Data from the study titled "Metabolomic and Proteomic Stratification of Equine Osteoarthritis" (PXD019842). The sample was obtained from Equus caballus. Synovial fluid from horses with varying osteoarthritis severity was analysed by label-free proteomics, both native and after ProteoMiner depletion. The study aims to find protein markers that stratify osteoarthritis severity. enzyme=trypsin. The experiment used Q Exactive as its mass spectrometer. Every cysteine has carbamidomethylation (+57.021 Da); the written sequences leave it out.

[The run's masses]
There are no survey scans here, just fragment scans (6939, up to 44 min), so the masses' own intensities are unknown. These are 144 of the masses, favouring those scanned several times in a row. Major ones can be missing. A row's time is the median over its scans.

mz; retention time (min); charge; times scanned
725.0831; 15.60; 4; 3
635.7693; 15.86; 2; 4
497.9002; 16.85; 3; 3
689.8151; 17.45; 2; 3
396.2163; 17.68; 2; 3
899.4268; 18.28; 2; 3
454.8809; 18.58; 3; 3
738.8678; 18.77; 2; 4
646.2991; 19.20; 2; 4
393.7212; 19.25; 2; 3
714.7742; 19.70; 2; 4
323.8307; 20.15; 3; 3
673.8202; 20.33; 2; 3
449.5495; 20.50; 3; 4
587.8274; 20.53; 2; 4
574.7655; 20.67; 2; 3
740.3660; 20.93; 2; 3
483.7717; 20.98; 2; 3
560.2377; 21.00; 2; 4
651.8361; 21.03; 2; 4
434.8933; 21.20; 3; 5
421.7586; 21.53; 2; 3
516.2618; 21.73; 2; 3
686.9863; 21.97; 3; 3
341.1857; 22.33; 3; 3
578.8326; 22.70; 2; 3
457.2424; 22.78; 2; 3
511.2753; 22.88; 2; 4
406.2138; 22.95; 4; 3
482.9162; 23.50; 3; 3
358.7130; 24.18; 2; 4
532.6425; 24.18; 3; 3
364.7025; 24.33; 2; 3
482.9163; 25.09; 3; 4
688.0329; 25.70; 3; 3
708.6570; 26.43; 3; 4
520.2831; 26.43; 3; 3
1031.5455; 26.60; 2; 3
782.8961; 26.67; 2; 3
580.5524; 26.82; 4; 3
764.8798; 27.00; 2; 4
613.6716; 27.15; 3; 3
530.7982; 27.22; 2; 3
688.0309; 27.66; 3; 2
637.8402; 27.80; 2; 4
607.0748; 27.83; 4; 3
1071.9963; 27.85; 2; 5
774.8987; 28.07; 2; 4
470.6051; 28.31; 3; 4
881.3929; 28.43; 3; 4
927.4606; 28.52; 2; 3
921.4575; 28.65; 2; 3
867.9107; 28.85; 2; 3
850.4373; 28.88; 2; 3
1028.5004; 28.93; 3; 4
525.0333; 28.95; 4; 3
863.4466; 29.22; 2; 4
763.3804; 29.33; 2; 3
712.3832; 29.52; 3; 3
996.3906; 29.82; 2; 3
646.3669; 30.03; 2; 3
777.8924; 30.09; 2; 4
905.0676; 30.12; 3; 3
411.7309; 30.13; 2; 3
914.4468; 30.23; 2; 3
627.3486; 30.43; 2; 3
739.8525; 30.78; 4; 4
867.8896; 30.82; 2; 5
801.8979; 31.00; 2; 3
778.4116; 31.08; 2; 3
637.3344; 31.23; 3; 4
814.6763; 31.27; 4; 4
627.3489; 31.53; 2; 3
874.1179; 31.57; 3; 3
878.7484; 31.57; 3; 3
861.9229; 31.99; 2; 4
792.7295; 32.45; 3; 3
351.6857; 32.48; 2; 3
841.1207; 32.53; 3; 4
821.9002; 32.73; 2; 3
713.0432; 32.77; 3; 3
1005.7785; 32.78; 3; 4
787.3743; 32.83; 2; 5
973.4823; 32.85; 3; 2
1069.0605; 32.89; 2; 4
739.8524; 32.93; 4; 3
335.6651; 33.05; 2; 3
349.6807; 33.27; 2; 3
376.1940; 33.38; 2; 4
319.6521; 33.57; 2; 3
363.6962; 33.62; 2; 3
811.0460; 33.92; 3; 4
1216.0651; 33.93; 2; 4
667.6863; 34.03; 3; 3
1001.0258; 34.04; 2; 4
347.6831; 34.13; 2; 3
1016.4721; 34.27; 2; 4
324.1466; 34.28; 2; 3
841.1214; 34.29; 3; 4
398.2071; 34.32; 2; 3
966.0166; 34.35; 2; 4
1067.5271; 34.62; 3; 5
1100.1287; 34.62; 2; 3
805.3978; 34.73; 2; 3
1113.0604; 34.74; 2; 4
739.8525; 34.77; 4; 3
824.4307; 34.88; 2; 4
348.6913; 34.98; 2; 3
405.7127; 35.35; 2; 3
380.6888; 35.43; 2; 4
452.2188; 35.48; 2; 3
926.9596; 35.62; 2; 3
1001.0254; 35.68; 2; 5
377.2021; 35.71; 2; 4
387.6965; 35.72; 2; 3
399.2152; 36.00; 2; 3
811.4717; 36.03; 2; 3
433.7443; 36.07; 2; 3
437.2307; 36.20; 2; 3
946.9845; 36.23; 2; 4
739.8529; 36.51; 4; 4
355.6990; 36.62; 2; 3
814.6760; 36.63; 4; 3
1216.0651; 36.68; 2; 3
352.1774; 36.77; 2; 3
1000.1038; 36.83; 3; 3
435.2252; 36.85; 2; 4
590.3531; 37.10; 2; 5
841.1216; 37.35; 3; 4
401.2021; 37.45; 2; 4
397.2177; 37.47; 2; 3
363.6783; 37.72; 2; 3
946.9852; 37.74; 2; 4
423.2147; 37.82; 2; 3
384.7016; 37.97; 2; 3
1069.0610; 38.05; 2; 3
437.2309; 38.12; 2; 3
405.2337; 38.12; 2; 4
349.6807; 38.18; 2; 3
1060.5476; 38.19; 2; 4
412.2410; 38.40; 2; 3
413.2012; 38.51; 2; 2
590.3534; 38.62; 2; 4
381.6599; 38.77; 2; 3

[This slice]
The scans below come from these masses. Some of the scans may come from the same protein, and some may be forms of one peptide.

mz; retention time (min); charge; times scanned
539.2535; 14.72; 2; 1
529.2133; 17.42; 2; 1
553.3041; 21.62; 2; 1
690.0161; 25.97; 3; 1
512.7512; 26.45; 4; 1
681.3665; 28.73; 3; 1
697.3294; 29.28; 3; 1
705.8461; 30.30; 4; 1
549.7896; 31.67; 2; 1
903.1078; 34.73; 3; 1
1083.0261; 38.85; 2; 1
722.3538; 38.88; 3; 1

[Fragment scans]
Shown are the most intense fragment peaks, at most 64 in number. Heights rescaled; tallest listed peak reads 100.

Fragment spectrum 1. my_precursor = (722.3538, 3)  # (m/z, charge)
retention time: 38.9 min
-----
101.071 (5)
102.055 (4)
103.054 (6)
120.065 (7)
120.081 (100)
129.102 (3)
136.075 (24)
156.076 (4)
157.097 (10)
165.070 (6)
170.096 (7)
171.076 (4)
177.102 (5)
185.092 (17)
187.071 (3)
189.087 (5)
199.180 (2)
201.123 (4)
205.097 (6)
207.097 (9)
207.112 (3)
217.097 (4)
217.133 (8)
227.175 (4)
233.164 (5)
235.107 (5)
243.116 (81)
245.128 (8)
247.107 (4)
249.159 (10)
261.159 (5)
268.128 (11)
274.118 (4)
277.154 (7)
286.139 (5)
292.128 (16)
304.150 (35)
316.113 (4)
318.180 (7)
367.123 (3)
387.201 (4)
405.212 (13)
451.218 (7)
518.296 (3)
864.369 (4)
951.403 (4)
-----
Potential peptides:
* IYQGSEADSVFSGFLIFPST	0.90
From: Complement C1q subcomponent subunit A (C1QA, A0A9L0RPF6)
Fragment ions:
mz,ion
120.065,y1 +T
207.097,y2 +S
304.150,y3 +P
451.218,y4 +F
277.154,b2 +IY
405.212,b3 +Q
864.369,b8
951.403,b9 +S
102.055,y1-18
189.087,y2-18
286.139,y3-18
387.201,b3-18
249.159,a2
157.097,int. PS-28
177.102,int. GF-28
185.092,int. PS
187.071,int. AD
199.180,int. LI-28
205.097,int. GF
207.112,int. FS-28
217.097,int. FS-18
217.133,int. FP-28
227.175,int. LI
233.164,int. FL-28
235.107,int. FS
245.128,int. FP
261.159,int. FL
292.128,int. YQ
316.113,int. EAD
318.180,int. GFL
101.071,Imm-Q
120.081,Imm-F
136.075,Imm-Y

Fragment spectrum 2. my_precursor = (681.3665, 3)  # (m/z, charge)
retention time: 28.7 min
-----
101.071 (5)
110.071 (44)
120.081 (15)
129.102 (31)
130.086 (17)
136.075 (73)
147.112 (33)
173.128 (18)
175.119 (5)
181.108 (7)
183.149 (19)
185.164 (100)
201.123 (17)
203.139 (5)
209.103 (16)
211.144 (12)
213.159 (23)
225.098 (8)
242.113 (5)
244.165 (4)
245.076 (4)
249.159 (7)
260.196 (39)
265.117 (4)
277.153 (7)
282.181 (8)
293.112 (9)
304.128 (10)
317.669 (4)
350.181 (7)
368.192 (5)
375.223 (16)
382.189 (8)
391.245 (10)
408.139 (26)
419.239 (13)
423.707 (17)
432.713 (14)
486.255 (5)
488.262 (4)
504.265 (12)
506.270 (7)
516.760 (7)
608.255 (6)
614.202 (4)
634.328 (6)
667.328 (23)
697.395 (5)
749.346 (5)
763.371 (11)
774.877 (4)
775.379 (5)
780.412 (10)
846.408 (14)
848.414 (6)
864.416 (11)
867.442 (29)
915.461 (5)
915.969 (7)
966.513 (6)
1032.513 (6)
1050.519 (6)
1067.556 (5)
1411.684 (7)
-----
Potential peptides:
* VLPLAHSQETVSLYEDLK	0.99
From: Multiple inositol polyphosphate phosphatase 1 (MINPP1, A0A9L0TIY7)
Fragment ions:
mz,ion
147.112,y1 +K
260.196,y2 +L
375.223,y3 +D
504.265,y4 +E
667.328,y5 +Y
780.412,y6 +L
867.442,y7 +S
966.513,y8 +V
1067.556,y9 +T
1411.684,y12 +SQE
774.877,y13(2+) +H
915.461,y16(2+) +PLA
213.159,b2 +VL
488.262,b9(2+)
129.102,y1-18
130.086,y1-17
486.255,y4-18
185.164,a2
173.128,int. TV-28
181.108,int. AH-28
183.149,int. LP-28
201.123,int. TV
209.103,int. AH
211.144,int. LP
225.098,int. HS
245.076,int. ED
249.159,int. LY-28
265.117,int. YE-28
277.153,int. LY
282.181,int. PLA
293.112,int. YE
408.139,int. YED
419.239,int. PLAH
506.270,int. PLAHS
634.328,int. PLAHSQ
101.071,Imm-Q
110.071,Imm-H
136.075,Imm-Y
775.379,y13(2+)+i
915.969,y16(2+)+i

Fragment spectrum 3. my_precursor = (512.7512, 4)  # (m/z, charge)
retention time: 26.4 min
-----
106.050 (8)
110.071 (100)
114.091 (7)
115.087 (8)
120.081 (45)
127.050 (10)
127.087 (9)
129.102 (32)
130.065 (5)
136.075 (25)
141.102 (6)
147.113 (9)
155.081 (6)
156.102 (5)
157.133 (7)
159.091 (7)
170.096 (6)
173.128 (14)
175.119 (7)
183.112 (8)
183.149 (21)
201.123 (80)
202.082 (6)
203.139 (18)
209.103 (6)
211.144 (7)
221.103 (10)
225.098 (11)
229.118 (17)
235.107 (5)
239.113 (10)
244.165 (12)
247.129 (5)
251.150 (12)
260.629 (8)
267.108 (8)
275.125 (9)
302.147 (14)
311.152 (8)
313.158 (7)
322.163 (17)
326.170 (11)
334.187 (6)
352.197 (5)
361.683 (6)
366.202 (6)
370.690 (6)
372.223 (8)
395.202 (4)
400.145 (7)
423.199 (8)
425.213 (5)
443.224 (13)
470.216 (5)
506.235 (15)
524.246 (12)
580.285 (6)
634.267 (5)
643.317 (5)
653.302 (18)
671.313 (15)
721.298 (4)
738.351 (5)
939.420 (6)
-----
Potential peptides:
* GDIHTFPLDLSNSAHHSLS	0.99
From: Immunoglobulin heavy constant mu (IGHM, H9GZQ9)
Fragment ions:
mz,ion
106.050,y1 +S
443.224,y4 +HSL
580.285,y5 +H
738.351,y7 +SA
939.420,y9 +SN
470.216,y9(2+)
423.199,b4
524.246,b5 +T
671.313,b6 +F
201.123,y2-18
425.213,y4-18
506.235,b5-18
653.302,b6-18
395.202,a4
643.317,a6
183.149,int. PL-28
202.082,int. SN
209.103,int. AH
211.144,int. PL
221.103,int. HT-18
225.098,int. HS
229.118,int. DI
239.113,int. HT
247.129,int. HH-28
251.150,int. IH
275.125,int. HH
326.170,int. PLD
334.187,int. IHT-18
352.197,int. IHT
110.071,Imm-H
120.081,Imm-F

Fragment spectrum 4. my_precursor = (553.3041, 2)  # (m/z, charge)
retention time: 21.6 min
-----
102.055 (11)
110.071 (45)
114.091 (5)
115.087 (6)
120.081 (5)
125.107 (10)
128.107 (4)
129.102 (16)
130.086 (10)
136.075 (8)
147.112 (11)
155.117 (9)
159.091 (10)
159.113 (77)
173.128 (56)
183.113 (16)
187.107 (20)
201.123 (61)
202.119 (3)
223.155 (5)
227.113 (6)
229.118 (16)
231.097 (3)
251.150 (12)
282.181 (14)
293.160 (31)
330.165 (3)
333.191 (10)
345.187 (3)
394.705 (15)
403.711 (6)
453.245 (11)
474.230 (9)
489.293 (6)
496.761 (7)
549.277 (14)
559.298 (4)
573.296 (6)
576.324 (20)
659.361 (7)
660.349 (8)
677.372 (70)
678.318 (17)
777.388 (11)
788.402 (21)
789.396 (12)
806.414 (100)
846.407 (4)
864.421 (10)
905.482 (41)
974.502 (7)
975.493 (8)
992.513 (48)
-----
Potential peptides:
* LSVETSRWK	0.99
From: Immunoglobulin heavy constant mu (IGHM, H9GZQ9)
Fragment ions:
mz,ion
147.112,y1 +K
333.191,y2 +W
489.293,y3 +R
576.324,y4 +S
677.372,y5 +T
806.414,y6 +E
403.711,y6(2+)
905.482,y7 +V
453.245,y7(2+)
992.513,y8 +S
496.761,y8(2+)
201.123,b2 +LS
129.102,y1-18
130.086,y1-17
559.298,y4-17
659.361,y5-18
660.349,y5-17
788.402,y6-18
394.705,y6-18(2+)
974.502,y8-18
975.493,y8-17
183.113,b2-18
282.181,b3-18
173.128,a2
159.113,int. SV-28
187.107,int. SV
229.118,int. VE
231.097,int. ET
330.165,int. VET
345.187,int. TSR
474.230,int. ETSR
102.055,Imm-E
159.091,Imm-W

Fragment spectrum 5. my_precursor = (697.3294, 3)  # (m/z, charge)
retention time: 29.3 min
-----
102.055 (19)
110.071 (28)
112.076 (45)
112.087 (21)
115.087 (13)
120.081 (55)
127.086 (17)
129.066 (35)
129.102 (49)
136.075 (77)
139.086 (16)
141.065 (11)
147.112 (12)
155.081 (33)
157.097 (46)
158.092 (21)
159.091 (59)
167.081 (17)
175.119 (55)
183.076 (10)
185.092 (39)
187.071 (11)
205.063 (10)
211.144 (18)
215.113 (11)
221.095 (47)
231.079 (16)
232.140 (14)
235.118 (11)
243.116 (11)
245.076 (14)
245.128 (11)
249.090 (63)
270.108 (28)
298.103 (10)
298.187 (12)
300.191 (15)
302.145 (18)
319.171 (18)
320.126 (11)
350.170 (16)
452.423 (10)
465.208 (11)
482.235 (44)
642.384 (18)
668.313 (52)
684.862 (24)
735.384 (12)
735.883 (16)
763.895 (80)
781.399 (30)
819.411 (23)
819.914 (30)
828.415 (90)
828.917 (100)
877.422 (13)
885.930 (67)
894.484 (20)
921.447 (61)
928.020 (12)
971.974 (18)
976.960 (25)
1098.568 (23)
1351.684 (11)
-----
Potential peptides:
* M[Oxidation]TADEGTGGRGFLLWYSGR	0.99
From: Procollagen C-endopeptidase enhancer (PCOLCE, F6WZ69)
Fragment ions:
mz,ion
175.119,y1 +R
232.140,y2 +G
319.171,y3 +S
482.235,y4 +Y
668.313,y5 +W
781.399,y6 +L
894.484,y7 +L
1098.568,y9 +GF
684.862,y12(2+) +GGR
735.384,y13(2+) +T
763.895,y14(2+) +G
828.415,y15(2+) +E
885.930,y16(2+) +D
921.447,y17(2+) +A
971.974,y18(2+) +T
249.090,b2 +M[Oxidation]T
320.126,b3 +A
158.092,y1-17
215.113,y2-17
302.145,y3-17
465.208,y4-17
1351.684,y12-17
819.411,y15-18(2+)
877.422,y16-17(2+)
185.092,b2-64
231.079,b2-18
221.095,a2
187.071,int. AD
245.076,int. DE
102.055,Imm-E
112.087,Imm-R-17
120.081,Imm-F
136.075,Imm-Y
159.091,Imm-W
735.883,y13(2+)+i
819.914,y15-18(2+)+i
828.917,y15(2+)+i

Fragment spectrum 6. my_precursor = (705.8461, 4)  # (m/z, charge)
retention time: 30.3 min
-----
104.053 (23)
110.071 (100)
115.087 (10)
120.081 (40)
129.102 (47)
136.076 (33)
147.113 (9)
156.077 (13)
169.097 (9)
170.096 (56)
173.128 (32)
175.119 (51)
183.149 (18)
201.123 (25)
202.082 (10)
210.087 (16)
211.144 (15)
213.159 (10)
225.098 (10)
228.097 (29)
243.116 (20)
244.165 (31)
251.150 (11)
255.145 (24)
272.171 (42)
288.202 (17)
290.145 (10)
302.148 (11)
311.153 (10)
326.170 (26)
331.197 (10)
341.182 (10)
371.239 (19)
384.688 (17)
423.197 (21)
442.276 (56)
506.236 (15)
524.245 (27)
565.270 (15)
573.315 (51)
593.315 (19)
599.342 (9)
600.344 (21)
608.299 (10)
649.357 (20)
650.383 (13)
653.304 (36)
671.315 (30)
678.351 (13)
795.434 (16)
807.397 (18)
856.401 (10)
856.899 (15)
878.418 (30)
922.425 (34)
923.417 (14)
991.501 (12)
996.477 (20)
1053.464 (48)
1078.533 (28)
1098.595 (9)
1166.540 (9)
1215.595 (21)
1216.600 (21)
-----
Against scan 3, the neutral mass is about 772.38 Da heavier. Recurring here: that scan's b4, b5 and b6. Shifted by that mass, divided by the ion's charge: scan 3's y1 to 878.418 (y8 here), y4 to 1215.595 (y11 here), y9(2+) to 856.401 (y16(2+) here).
Potential peptides:
* GDIHTFPLDLSNSAHHSLSSMMAVPR	0.99
From: Immunoglobulin heavy constant mu (IGHM, H9GZQ9)
Fragment ions:
mz,ion
175.119,y1 +R
272.171,y2 +P
371.239,y3 +V
442.276,y4 +A
573.315,y5 +M
878.418,y8 +SSM
991.501,y9 +L
1078.533,y10 +S
1215.595,y11 +H
608.299,y11(2+)
856.401,y16(2+)
423.197,b4
524.245,b5 +T
671.315,b6 +F
384.688,b7(2+) +P
996.477,b9 +LD
255.145,y2-17
506.236,b5-18
653.304,b6-18
173.128,int. LS-28
183.149,int. PL-28
201.123,int. LS
202.082,int. SN
211.144,int. PL
225.098,int. HS
251.150,int. IH
326.170,int. PLD
104.053,Imm-M
110.071,Imm-H
120.081,Imm-F
856.899,y16(2+)+i
1216.600,y11+i
Likely co-fragmented peptide: ASSIMDELFQDR, 2+, precursor 706.33. Ions: y2 290.145, y4 565.270, y5 678.351, y6 807.397, y7 922.425, y8 1053.464, y9 1166.540

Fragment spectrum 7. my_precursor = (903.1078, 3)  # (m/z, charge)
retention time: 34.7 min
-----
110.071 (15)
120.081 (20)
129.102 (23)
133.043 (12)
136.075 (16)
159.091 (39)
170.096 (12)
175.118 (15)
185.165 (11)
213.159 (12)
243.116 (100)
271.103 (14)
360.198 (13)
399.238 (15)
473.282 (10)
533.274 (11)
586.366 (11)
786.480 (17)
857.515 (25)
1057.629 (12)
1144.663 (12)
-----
Potential peptides:
* VLWLGDCDVSNSGCSSLASLLLANR	0.90
From: Ribonuclease inhibitor (RNH1, A0A3Q2GW51)
Fragment ions:
mz,ion
175.118,y1 +R
360.198,y3 +AN
473.282,y4 +L
586.366,y5 +L
786.480,y7 +SL
857.515,y8 +A
1057.629,y10 +SL
1144.663,y11 +S
213.159,b2 +VL
399.238,b3 +W
185.165,a2
133.043,Imm-C(cam)
159.091,Imm-W

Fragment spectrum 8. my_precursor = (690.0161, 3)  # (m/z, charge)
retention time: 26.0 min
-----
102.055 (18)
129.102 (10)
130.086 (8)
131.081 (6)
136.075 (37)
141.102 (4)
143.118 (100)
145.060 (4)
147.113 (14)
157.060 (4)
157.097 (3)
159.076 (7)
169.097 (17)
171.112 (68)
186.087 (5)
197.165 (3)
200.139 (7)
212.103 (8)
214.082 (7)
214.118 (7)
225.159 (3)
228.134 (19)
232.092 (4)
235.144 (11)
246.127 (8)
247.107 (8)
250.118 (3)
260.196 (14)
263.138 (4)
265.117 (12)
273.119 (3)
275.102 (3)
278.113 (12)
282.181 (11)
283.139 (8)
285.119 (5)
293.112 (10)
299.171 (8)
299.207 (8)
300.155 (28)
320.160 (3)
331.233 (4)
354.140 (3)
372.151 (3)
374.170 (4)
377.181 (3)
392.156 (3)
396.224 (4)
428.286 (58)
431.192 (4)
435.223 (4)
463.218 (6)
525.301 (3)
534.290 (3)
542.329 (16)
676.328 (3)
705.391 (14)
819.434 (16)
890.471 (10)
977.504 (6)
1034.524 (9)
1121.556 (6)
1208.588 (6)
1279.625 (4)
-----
Potential peptides:
* GLEYVGGIASSGSANYNPALK	0.99
From: a variant or close relative of Immunoglobulin heavy constant mu (IGHM, H9GZQ9)
Fragment ions:
mz,ion
147.113,y1 +K
260.196,y2 +L
331.233,y3 +A
428.286,y4 +P
542.329,y5 +N
705.391,y6 +Y
819.434,y7 +N
890.471,y8 +A
977.504,y9 +S
1121.556,y11 +SG
1208.588,y12 +S
1279.625,y13 +A
171.112,b2 +GL
300.155,b3 +E
463.218,b4 +Y
676.328,b7 +VGG
129.102,y1-18
130.086,y1-17
525.301,y5-17
143.118,a2
435.223,a4
1034.524,prec(2+)
131.081,int. AS-28
141.102,int. PA-28
145.060,int. SG
157.097,int. VG
159.076,int. AS
169.097,int. PA
186.087,int. AN
212.103,int. NP
214.082,int. SSG-18
214.118,int. VGG
228.134,int. GGI
232.092,int. SSG
235.144,int. YV-28
250.118,int. NY-28
263.138,int. YV
265.117,int. EY-28
273.119,int. SAN
275.102,int. EY-18
278.113,int. NY
282.181,int. PAL
283.139,int. NPA
293.112,int. EY
299.171,int. GGIA
320.160,int. YVG
377.181,int. YVGG
392.156,int. NYN
396.224,int. NPAL
102.055,Imm-E
136.075,Imm-Y

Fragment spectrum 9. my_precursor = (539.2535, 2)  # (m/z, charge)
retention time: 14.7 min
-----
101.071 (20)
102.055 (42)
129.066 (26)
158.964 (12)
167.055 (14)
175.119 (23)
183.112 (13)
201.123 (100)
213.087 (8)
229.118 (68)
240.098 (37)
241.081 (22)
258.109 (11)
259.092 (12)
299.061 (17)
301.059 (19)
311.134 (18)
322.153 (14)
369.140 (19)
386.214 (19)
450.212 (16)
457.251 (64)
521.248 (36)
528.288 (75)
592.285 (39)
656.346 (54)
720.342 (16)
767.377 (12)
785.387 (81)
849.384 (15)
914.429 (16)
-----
Potential peptides:
* VEEQAAQM[Oxidation]R	0.99
From: Apolipoprotein E (APOE, F6VBP9)
Fragment ions:
mz,ion
175.119,y1 +R
322.153,y2 +M[Oxidation]
450.212,y3 +Q
521.248,y4 +A
592.285,y5 +A
720.342,y6 +Q
849.384,y7 +E
229.118,b2 +VE
386.214,y3-64
457.251,y4-64
528.288,y5-64
656.346,y6-64
785.387,y7-64
914.429,y8-64
201.123,a2
101.071,Imm-Q
102.055,Imm-E

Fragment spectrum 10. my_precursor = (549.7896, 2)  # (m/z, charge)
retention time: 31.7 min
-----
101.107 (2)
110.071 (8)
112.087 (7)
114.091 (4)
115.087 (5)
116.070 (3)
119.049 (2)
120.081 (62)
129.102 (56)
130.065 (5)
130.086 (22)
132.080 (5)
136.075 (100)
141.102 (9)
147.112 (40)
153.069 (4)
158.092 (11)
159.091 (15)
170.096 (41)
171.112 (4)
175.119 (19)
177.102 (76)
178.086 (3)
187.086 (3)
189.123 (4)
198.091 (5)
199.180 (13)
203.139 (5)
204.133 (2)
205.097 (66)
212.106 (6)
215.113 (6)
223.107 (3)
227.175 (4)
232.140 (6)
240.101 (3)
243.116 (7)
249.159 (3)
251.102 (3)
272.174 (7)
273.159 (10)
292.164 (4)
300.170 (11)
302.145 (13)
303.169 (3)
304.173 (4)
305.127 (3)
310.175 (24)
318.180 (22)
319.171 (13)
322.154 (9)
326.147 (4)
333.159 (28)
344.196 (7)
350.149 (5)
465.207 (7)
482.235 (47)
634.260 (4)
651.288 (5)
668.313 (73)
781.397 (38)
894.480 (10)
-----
Relative to scan 5, the neutral mass is about 991.40 Da lighter. Recurring here: scan 5's y1, y2, y3, y4, y5, y6 and y7.
Potential peptides:
* GFLLWYSGR	0.99
From: Procollagen C-endopeptidase enhancer (PCOLCE, F6WZ69)
Fragment ions:
mz,ion
175.119,y1 +R
232.140,y2 +G
319.171,y3 +S
482.235,y4 +Y
668.313,y5 +W
781.397,y6 +L
894.480,y7 +L
205.097,b2 +GF
318.180,b3 +L
158.092,y1-17
215.113,y2-17
302.145,y3-17
465.207,y4-17
651.288,y5-17
326.147,y5-17(2+)
187.086,b2-18
300.170,b3-18
177.102,a2
199.180,int. LL-28
223.107,int. YS-28
227.175,int. LL
251.102,int. YS
322.154,int. WY-28
350.149,int. WY
112.087,Imm-R-17
120.081,Imm-F
136.075,Imm-Y
159.091,Imm-W

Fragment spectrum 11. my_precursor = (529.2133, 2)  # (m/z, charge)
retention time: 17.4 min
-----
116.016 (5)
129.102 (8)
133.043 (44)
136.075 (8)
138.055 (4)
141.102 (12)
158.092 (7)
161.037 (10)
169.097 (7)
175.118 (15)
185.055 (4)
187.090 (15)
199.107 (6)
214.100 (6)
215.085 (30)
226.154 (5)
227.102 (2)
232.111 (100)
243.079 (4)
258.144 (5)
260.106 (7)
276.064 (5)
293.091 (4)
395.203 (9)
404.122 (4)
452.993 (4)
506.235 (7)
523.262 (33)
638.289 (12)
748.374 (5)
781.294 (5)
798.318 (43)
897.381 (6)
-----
Potential peptides:
* CVCDQGYR	0.99
From: Latent-transforming growth factor beta-binding protein 1 (LTBP1, F6W6E8)
Fragment ions:
mz,ion
175.118,y1 +R
395.203,y3 +GY
523.262,y4 +Q
638.289,y5 +D
798.318,y6 +C
897.381,y7 +V
260.106,b2 +CV
158.092,y1-17
506.235,y4-17
781.294,y6-17
133.043,a1
232.111,a2
276.064,int. CD
404.122,int. CDQ
136.075,Imm-Y

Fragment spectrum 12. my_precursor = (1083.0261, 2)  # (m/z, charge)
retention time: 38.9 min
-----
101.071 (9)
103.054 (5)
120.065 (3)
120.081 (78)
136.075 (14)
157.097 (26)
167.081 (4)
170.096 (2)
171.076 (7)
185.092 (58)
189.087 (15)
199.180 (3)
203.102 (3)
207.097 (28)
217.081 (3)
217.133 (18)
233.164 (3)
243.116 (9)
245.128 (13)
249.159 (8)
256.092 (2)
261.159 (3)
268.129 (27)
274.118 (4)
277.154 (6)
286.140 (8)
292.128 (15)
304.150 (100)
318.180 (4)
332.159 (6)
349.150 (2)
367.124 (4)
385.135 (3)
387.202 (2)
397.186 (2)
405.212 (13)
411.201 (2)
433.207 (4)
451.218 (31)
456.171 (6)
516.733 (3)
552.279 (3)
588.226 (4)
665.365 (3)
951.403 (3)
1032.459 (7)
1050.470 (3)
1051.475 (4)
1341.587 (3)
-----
Same neutral mass as scan 1, at another charge and at about the same time. Recurring here: that scan's b2, b3, b9, y1, y2, y3 and y4.
Potential peptides:
* IYQGSEADSVFSGFLIFPST	0.90
From: Complement C1q subcomponent subunit A (C1QA, A0A9L0RPF6)
Fragment ions:
mz,ion
120.065,y1 +T
207.097,y2 +S
304.150,y3 +P
451.218,y4 +F
277.154,b2 +IY
405.212,b3 +Q
951.403,b9
1050.470,b10 +V
1341.587,b13 +FSG
189.087,y2-18
286.140,y3-18
433.207,y4-18
387.202,b3-18
1032.459,b10-18
249.159,a2
157.097,int. PS-28
167.081,int. PS-18
185.092,int. PS
217.081,int. SE
217.133,int. FP-28
233.164,int. FL-28
245.128,int. FP
261.159,int. FL
292.128,int. YQ
318.180,int. GFL
332.159,int. FPS
349.150,int. YQG
101.071,Imm-Q
120.081,Imm-F
136.075,Imm-Y

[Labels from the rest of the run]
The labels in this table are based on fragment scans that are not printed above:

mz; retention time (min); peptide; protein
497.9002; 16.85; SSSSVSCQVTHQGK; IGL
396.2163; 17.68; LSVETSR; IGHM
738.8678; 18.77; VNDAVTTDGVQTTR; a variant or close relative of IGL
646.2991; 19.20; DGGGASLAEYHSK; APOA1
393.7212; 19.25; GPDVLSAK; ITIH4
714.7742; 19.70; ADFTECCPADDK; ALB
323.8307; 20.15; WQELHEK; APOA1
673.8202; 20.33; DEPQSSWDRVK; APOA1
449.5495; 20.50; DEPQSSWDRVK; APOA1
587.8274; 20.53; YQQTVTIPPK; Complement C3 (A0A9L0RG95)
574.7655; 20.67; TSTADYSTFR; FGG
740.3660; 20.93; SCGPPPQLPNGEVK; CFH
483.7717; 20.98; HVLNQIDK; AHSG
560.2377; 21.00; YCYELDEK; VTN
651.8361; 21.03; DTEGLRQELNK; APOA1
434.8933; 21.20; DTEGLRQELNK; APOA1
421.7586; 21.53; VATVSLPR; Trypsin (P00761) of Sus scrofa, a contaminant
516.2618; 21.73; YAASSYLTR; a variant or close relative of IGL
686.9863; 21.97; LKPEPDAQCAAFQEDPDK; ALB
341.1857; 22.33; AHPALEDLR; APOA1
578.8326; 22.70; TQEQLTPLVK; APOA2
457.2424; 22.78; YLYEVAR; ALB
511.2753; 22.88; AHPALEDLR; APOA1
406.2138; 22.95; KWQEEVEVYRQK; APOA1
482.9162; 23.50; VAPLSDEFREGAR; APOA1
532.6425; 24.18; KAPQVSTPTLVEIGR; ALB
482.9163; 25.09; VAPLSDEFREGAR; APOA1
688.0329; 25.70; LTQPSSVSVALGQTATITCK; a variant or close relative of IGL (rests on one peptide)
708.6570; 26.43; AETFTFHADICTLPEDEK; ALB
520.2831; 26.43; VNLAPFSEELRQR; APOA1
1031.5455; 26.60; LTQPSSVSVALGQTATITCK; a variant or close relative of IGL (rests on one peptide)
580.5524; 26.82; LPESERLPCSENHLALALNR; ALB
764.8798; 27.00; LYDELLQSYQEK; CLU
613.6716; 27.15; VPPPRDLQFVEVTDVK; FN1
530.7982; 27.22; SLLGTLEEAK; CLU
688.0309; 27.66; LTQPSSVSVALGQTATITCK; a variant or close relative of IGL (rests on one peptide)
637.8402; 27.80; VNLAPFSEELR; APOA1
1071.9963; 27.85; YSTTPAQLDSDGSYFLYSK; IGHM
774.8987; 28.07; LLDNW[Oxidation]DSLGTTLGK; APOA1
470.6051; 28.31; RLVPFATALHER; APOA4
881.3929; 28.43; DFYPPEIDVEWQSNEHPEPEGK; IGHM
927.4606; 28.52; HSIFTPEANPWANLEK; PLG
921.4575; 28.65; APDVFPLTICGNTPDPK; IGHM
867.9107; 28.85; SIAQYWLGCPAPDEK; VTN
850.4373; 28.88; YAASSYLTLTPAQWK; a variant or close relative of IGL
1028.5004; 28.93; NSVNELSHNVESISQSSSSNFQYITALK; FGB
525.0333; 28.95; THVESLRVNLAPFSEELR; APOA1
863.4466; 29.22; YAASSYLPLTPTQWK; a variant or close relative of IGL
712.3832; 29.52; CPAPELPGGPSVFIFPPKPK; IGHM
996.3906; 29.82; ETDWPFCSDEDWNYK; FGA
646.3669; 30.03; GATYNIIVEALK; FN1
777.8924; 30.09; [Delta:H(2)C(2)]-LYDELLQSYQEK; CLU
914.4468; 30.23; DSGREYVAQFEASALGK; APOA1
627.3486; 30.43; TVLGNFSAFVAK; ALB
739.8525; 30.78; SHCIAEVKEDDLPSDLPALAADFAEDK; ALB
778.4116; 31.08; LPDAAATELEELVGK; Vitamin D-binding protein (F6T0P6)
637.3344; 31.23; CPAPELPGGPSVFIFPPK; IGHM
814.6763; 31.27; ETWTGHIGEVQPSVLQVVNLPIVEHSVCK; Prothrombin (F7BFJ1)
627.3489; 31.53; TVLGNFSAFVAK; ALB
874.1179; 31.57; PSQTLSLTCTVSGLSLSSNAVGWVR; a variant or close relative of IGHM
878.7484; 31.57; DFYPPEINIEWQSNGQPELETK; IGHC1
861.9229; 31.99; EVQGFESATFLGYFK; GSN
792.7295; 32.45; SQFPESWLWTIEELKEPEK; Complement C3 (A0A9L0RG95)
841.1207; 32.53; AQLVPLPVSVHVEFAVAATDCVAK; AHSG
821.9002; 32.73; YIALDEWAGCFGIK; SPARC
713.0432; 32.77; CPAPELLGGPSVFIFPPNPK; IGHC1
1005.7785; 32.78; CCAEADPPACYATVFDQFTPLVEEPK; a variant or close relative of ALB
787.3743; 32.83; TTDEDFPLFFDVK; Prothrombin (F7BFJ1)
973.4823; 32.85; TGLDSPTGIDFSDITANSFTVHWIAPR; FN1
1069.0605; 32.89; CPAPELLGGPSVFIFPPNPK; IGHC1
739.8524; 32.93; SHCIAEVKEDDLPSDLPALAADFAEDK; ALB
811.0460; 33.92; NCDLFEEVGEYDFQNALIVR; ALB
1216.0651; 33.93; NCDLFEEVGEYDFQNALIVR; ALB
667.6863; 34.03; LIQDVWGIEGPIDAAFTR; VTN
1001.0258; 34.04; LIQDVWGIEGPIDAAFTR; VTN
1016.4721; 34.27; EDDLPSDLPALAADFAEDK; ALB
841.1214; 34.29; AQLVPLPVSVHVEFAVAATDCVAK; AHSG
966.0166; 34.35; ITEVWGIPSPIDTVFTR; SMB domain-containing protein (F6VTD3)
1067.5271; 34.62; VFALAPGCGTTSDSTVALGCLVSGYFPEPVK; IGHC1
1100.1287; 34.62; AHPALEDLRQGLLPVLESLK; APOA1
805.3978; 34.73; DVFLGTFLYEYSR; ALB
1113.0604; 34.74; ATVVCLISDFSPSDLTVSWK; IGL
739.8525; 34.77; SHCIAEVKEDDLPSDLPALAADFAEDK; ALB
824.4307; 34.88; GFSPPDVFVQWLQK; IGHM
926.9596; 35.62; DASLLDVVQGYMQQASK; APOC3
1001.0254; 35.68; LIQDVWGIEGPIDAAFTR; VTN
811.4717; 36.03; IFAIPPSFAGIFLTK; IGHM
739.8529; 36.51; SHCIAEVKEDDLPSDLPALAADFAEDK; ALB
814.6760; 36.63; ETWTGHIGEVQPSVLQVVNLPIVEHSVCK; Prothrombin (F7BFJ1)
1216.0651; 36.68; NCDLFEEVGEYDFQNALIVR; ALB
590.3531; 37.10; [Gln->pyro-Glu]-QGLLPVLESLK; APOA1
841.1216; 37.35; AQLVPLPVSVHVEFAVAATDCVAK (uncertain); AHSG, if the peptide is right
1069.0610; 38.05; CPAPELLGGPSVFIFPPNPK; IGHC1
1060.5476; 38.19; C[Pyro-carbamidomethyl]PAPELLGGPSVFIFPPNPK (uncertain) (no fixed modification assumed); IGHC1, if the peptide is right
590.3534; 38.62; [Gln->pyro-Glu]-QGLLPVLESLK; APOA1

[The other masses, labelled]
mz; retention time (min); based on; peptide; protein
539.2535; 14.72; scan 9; VEEQAAQM[Oxidation]R; APOE
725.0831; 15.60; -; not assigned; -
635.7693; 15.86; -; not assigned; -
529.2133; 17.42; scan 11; CVCDQGYR; LTBP1
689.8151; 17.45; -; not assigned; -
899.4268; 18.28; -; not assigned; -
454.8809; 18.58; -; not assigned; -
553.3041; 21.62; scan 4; LSVETSRWK; IGHM
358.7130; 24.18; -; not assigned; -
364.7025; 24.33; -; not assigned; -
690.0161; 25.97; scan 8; GLEYVGGIASSGSANYNPALK; a variant or close relative of IGHM
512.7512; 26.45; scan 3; GDIHTFPLDLSNSAHHSLS; IGHM
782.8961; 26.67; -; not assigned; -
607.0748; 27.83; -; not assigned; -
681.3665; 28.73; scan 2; VLPLAHSQETVSLYEDLK; MINPP1
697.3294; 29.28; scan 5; M[Oxidation]TADEGTGGRGFLLWYSGR; PCOLCE
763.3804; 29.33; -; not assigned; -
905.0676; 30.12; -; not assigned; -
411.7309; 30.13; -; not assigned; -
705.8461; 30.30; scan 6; GDIHTFPLDLSNSAHHSLSSMMAVPR; IGHM
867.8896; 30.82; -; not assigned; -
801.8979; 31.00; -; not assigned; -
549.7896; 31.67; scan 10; GFLLWYSGR; PCOLCE
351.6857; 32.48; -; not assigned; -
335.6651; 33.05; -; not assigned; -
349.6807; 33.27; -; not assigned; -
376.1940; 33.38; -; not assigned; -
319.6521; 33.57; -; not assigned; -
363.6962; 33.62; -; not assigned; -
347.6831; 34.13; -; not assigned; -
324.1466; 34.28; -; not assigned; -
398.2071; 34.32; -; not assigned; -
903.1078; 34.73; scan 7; VLWLGDCDVSNSGCSSLASLLLANR; RNH1
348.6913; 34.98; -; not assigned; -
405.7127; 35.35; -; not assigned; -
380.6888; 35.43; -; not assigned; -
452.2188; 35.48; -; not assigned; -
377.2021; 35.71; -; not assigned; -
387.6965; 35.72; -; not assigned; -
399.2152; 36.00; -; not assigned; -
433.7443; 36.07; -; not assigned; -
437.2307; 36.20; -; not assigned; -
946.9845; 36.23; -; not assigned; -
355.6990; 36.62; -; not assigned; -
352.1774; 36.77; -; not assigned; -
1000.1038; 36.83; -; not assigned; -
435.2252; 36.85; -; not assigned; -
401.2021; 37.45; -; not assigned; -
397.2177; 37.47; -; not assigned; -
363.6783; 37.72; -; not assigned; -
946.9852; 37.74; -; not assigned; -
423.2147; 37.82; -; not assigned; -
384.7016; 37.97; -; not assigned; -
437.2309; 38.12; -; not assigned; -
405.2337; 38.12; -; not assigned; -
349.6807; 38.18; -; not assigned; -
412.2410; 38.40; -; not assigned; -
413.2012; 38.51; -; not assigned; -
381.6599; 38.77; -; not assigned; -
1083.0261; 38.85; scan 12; IYQGSEADSVFSGFLIFPST; C1QA
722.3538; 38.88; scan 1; IYQGSEADSVFSGFLIFPST; C1QA

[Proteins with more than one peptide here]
- Scans 3, 4, 6 and 8: 4 peptides of Immunoglobulin heavy constant mu (IGHM, H9GZQ9) or of its close relatives.
- Scans 5 and 10: 2 peptides of Procollagen C-endopeptidase enhancer (PCOLCE, F6WZ69). These scans cover residues 167-185 of its 495 residues.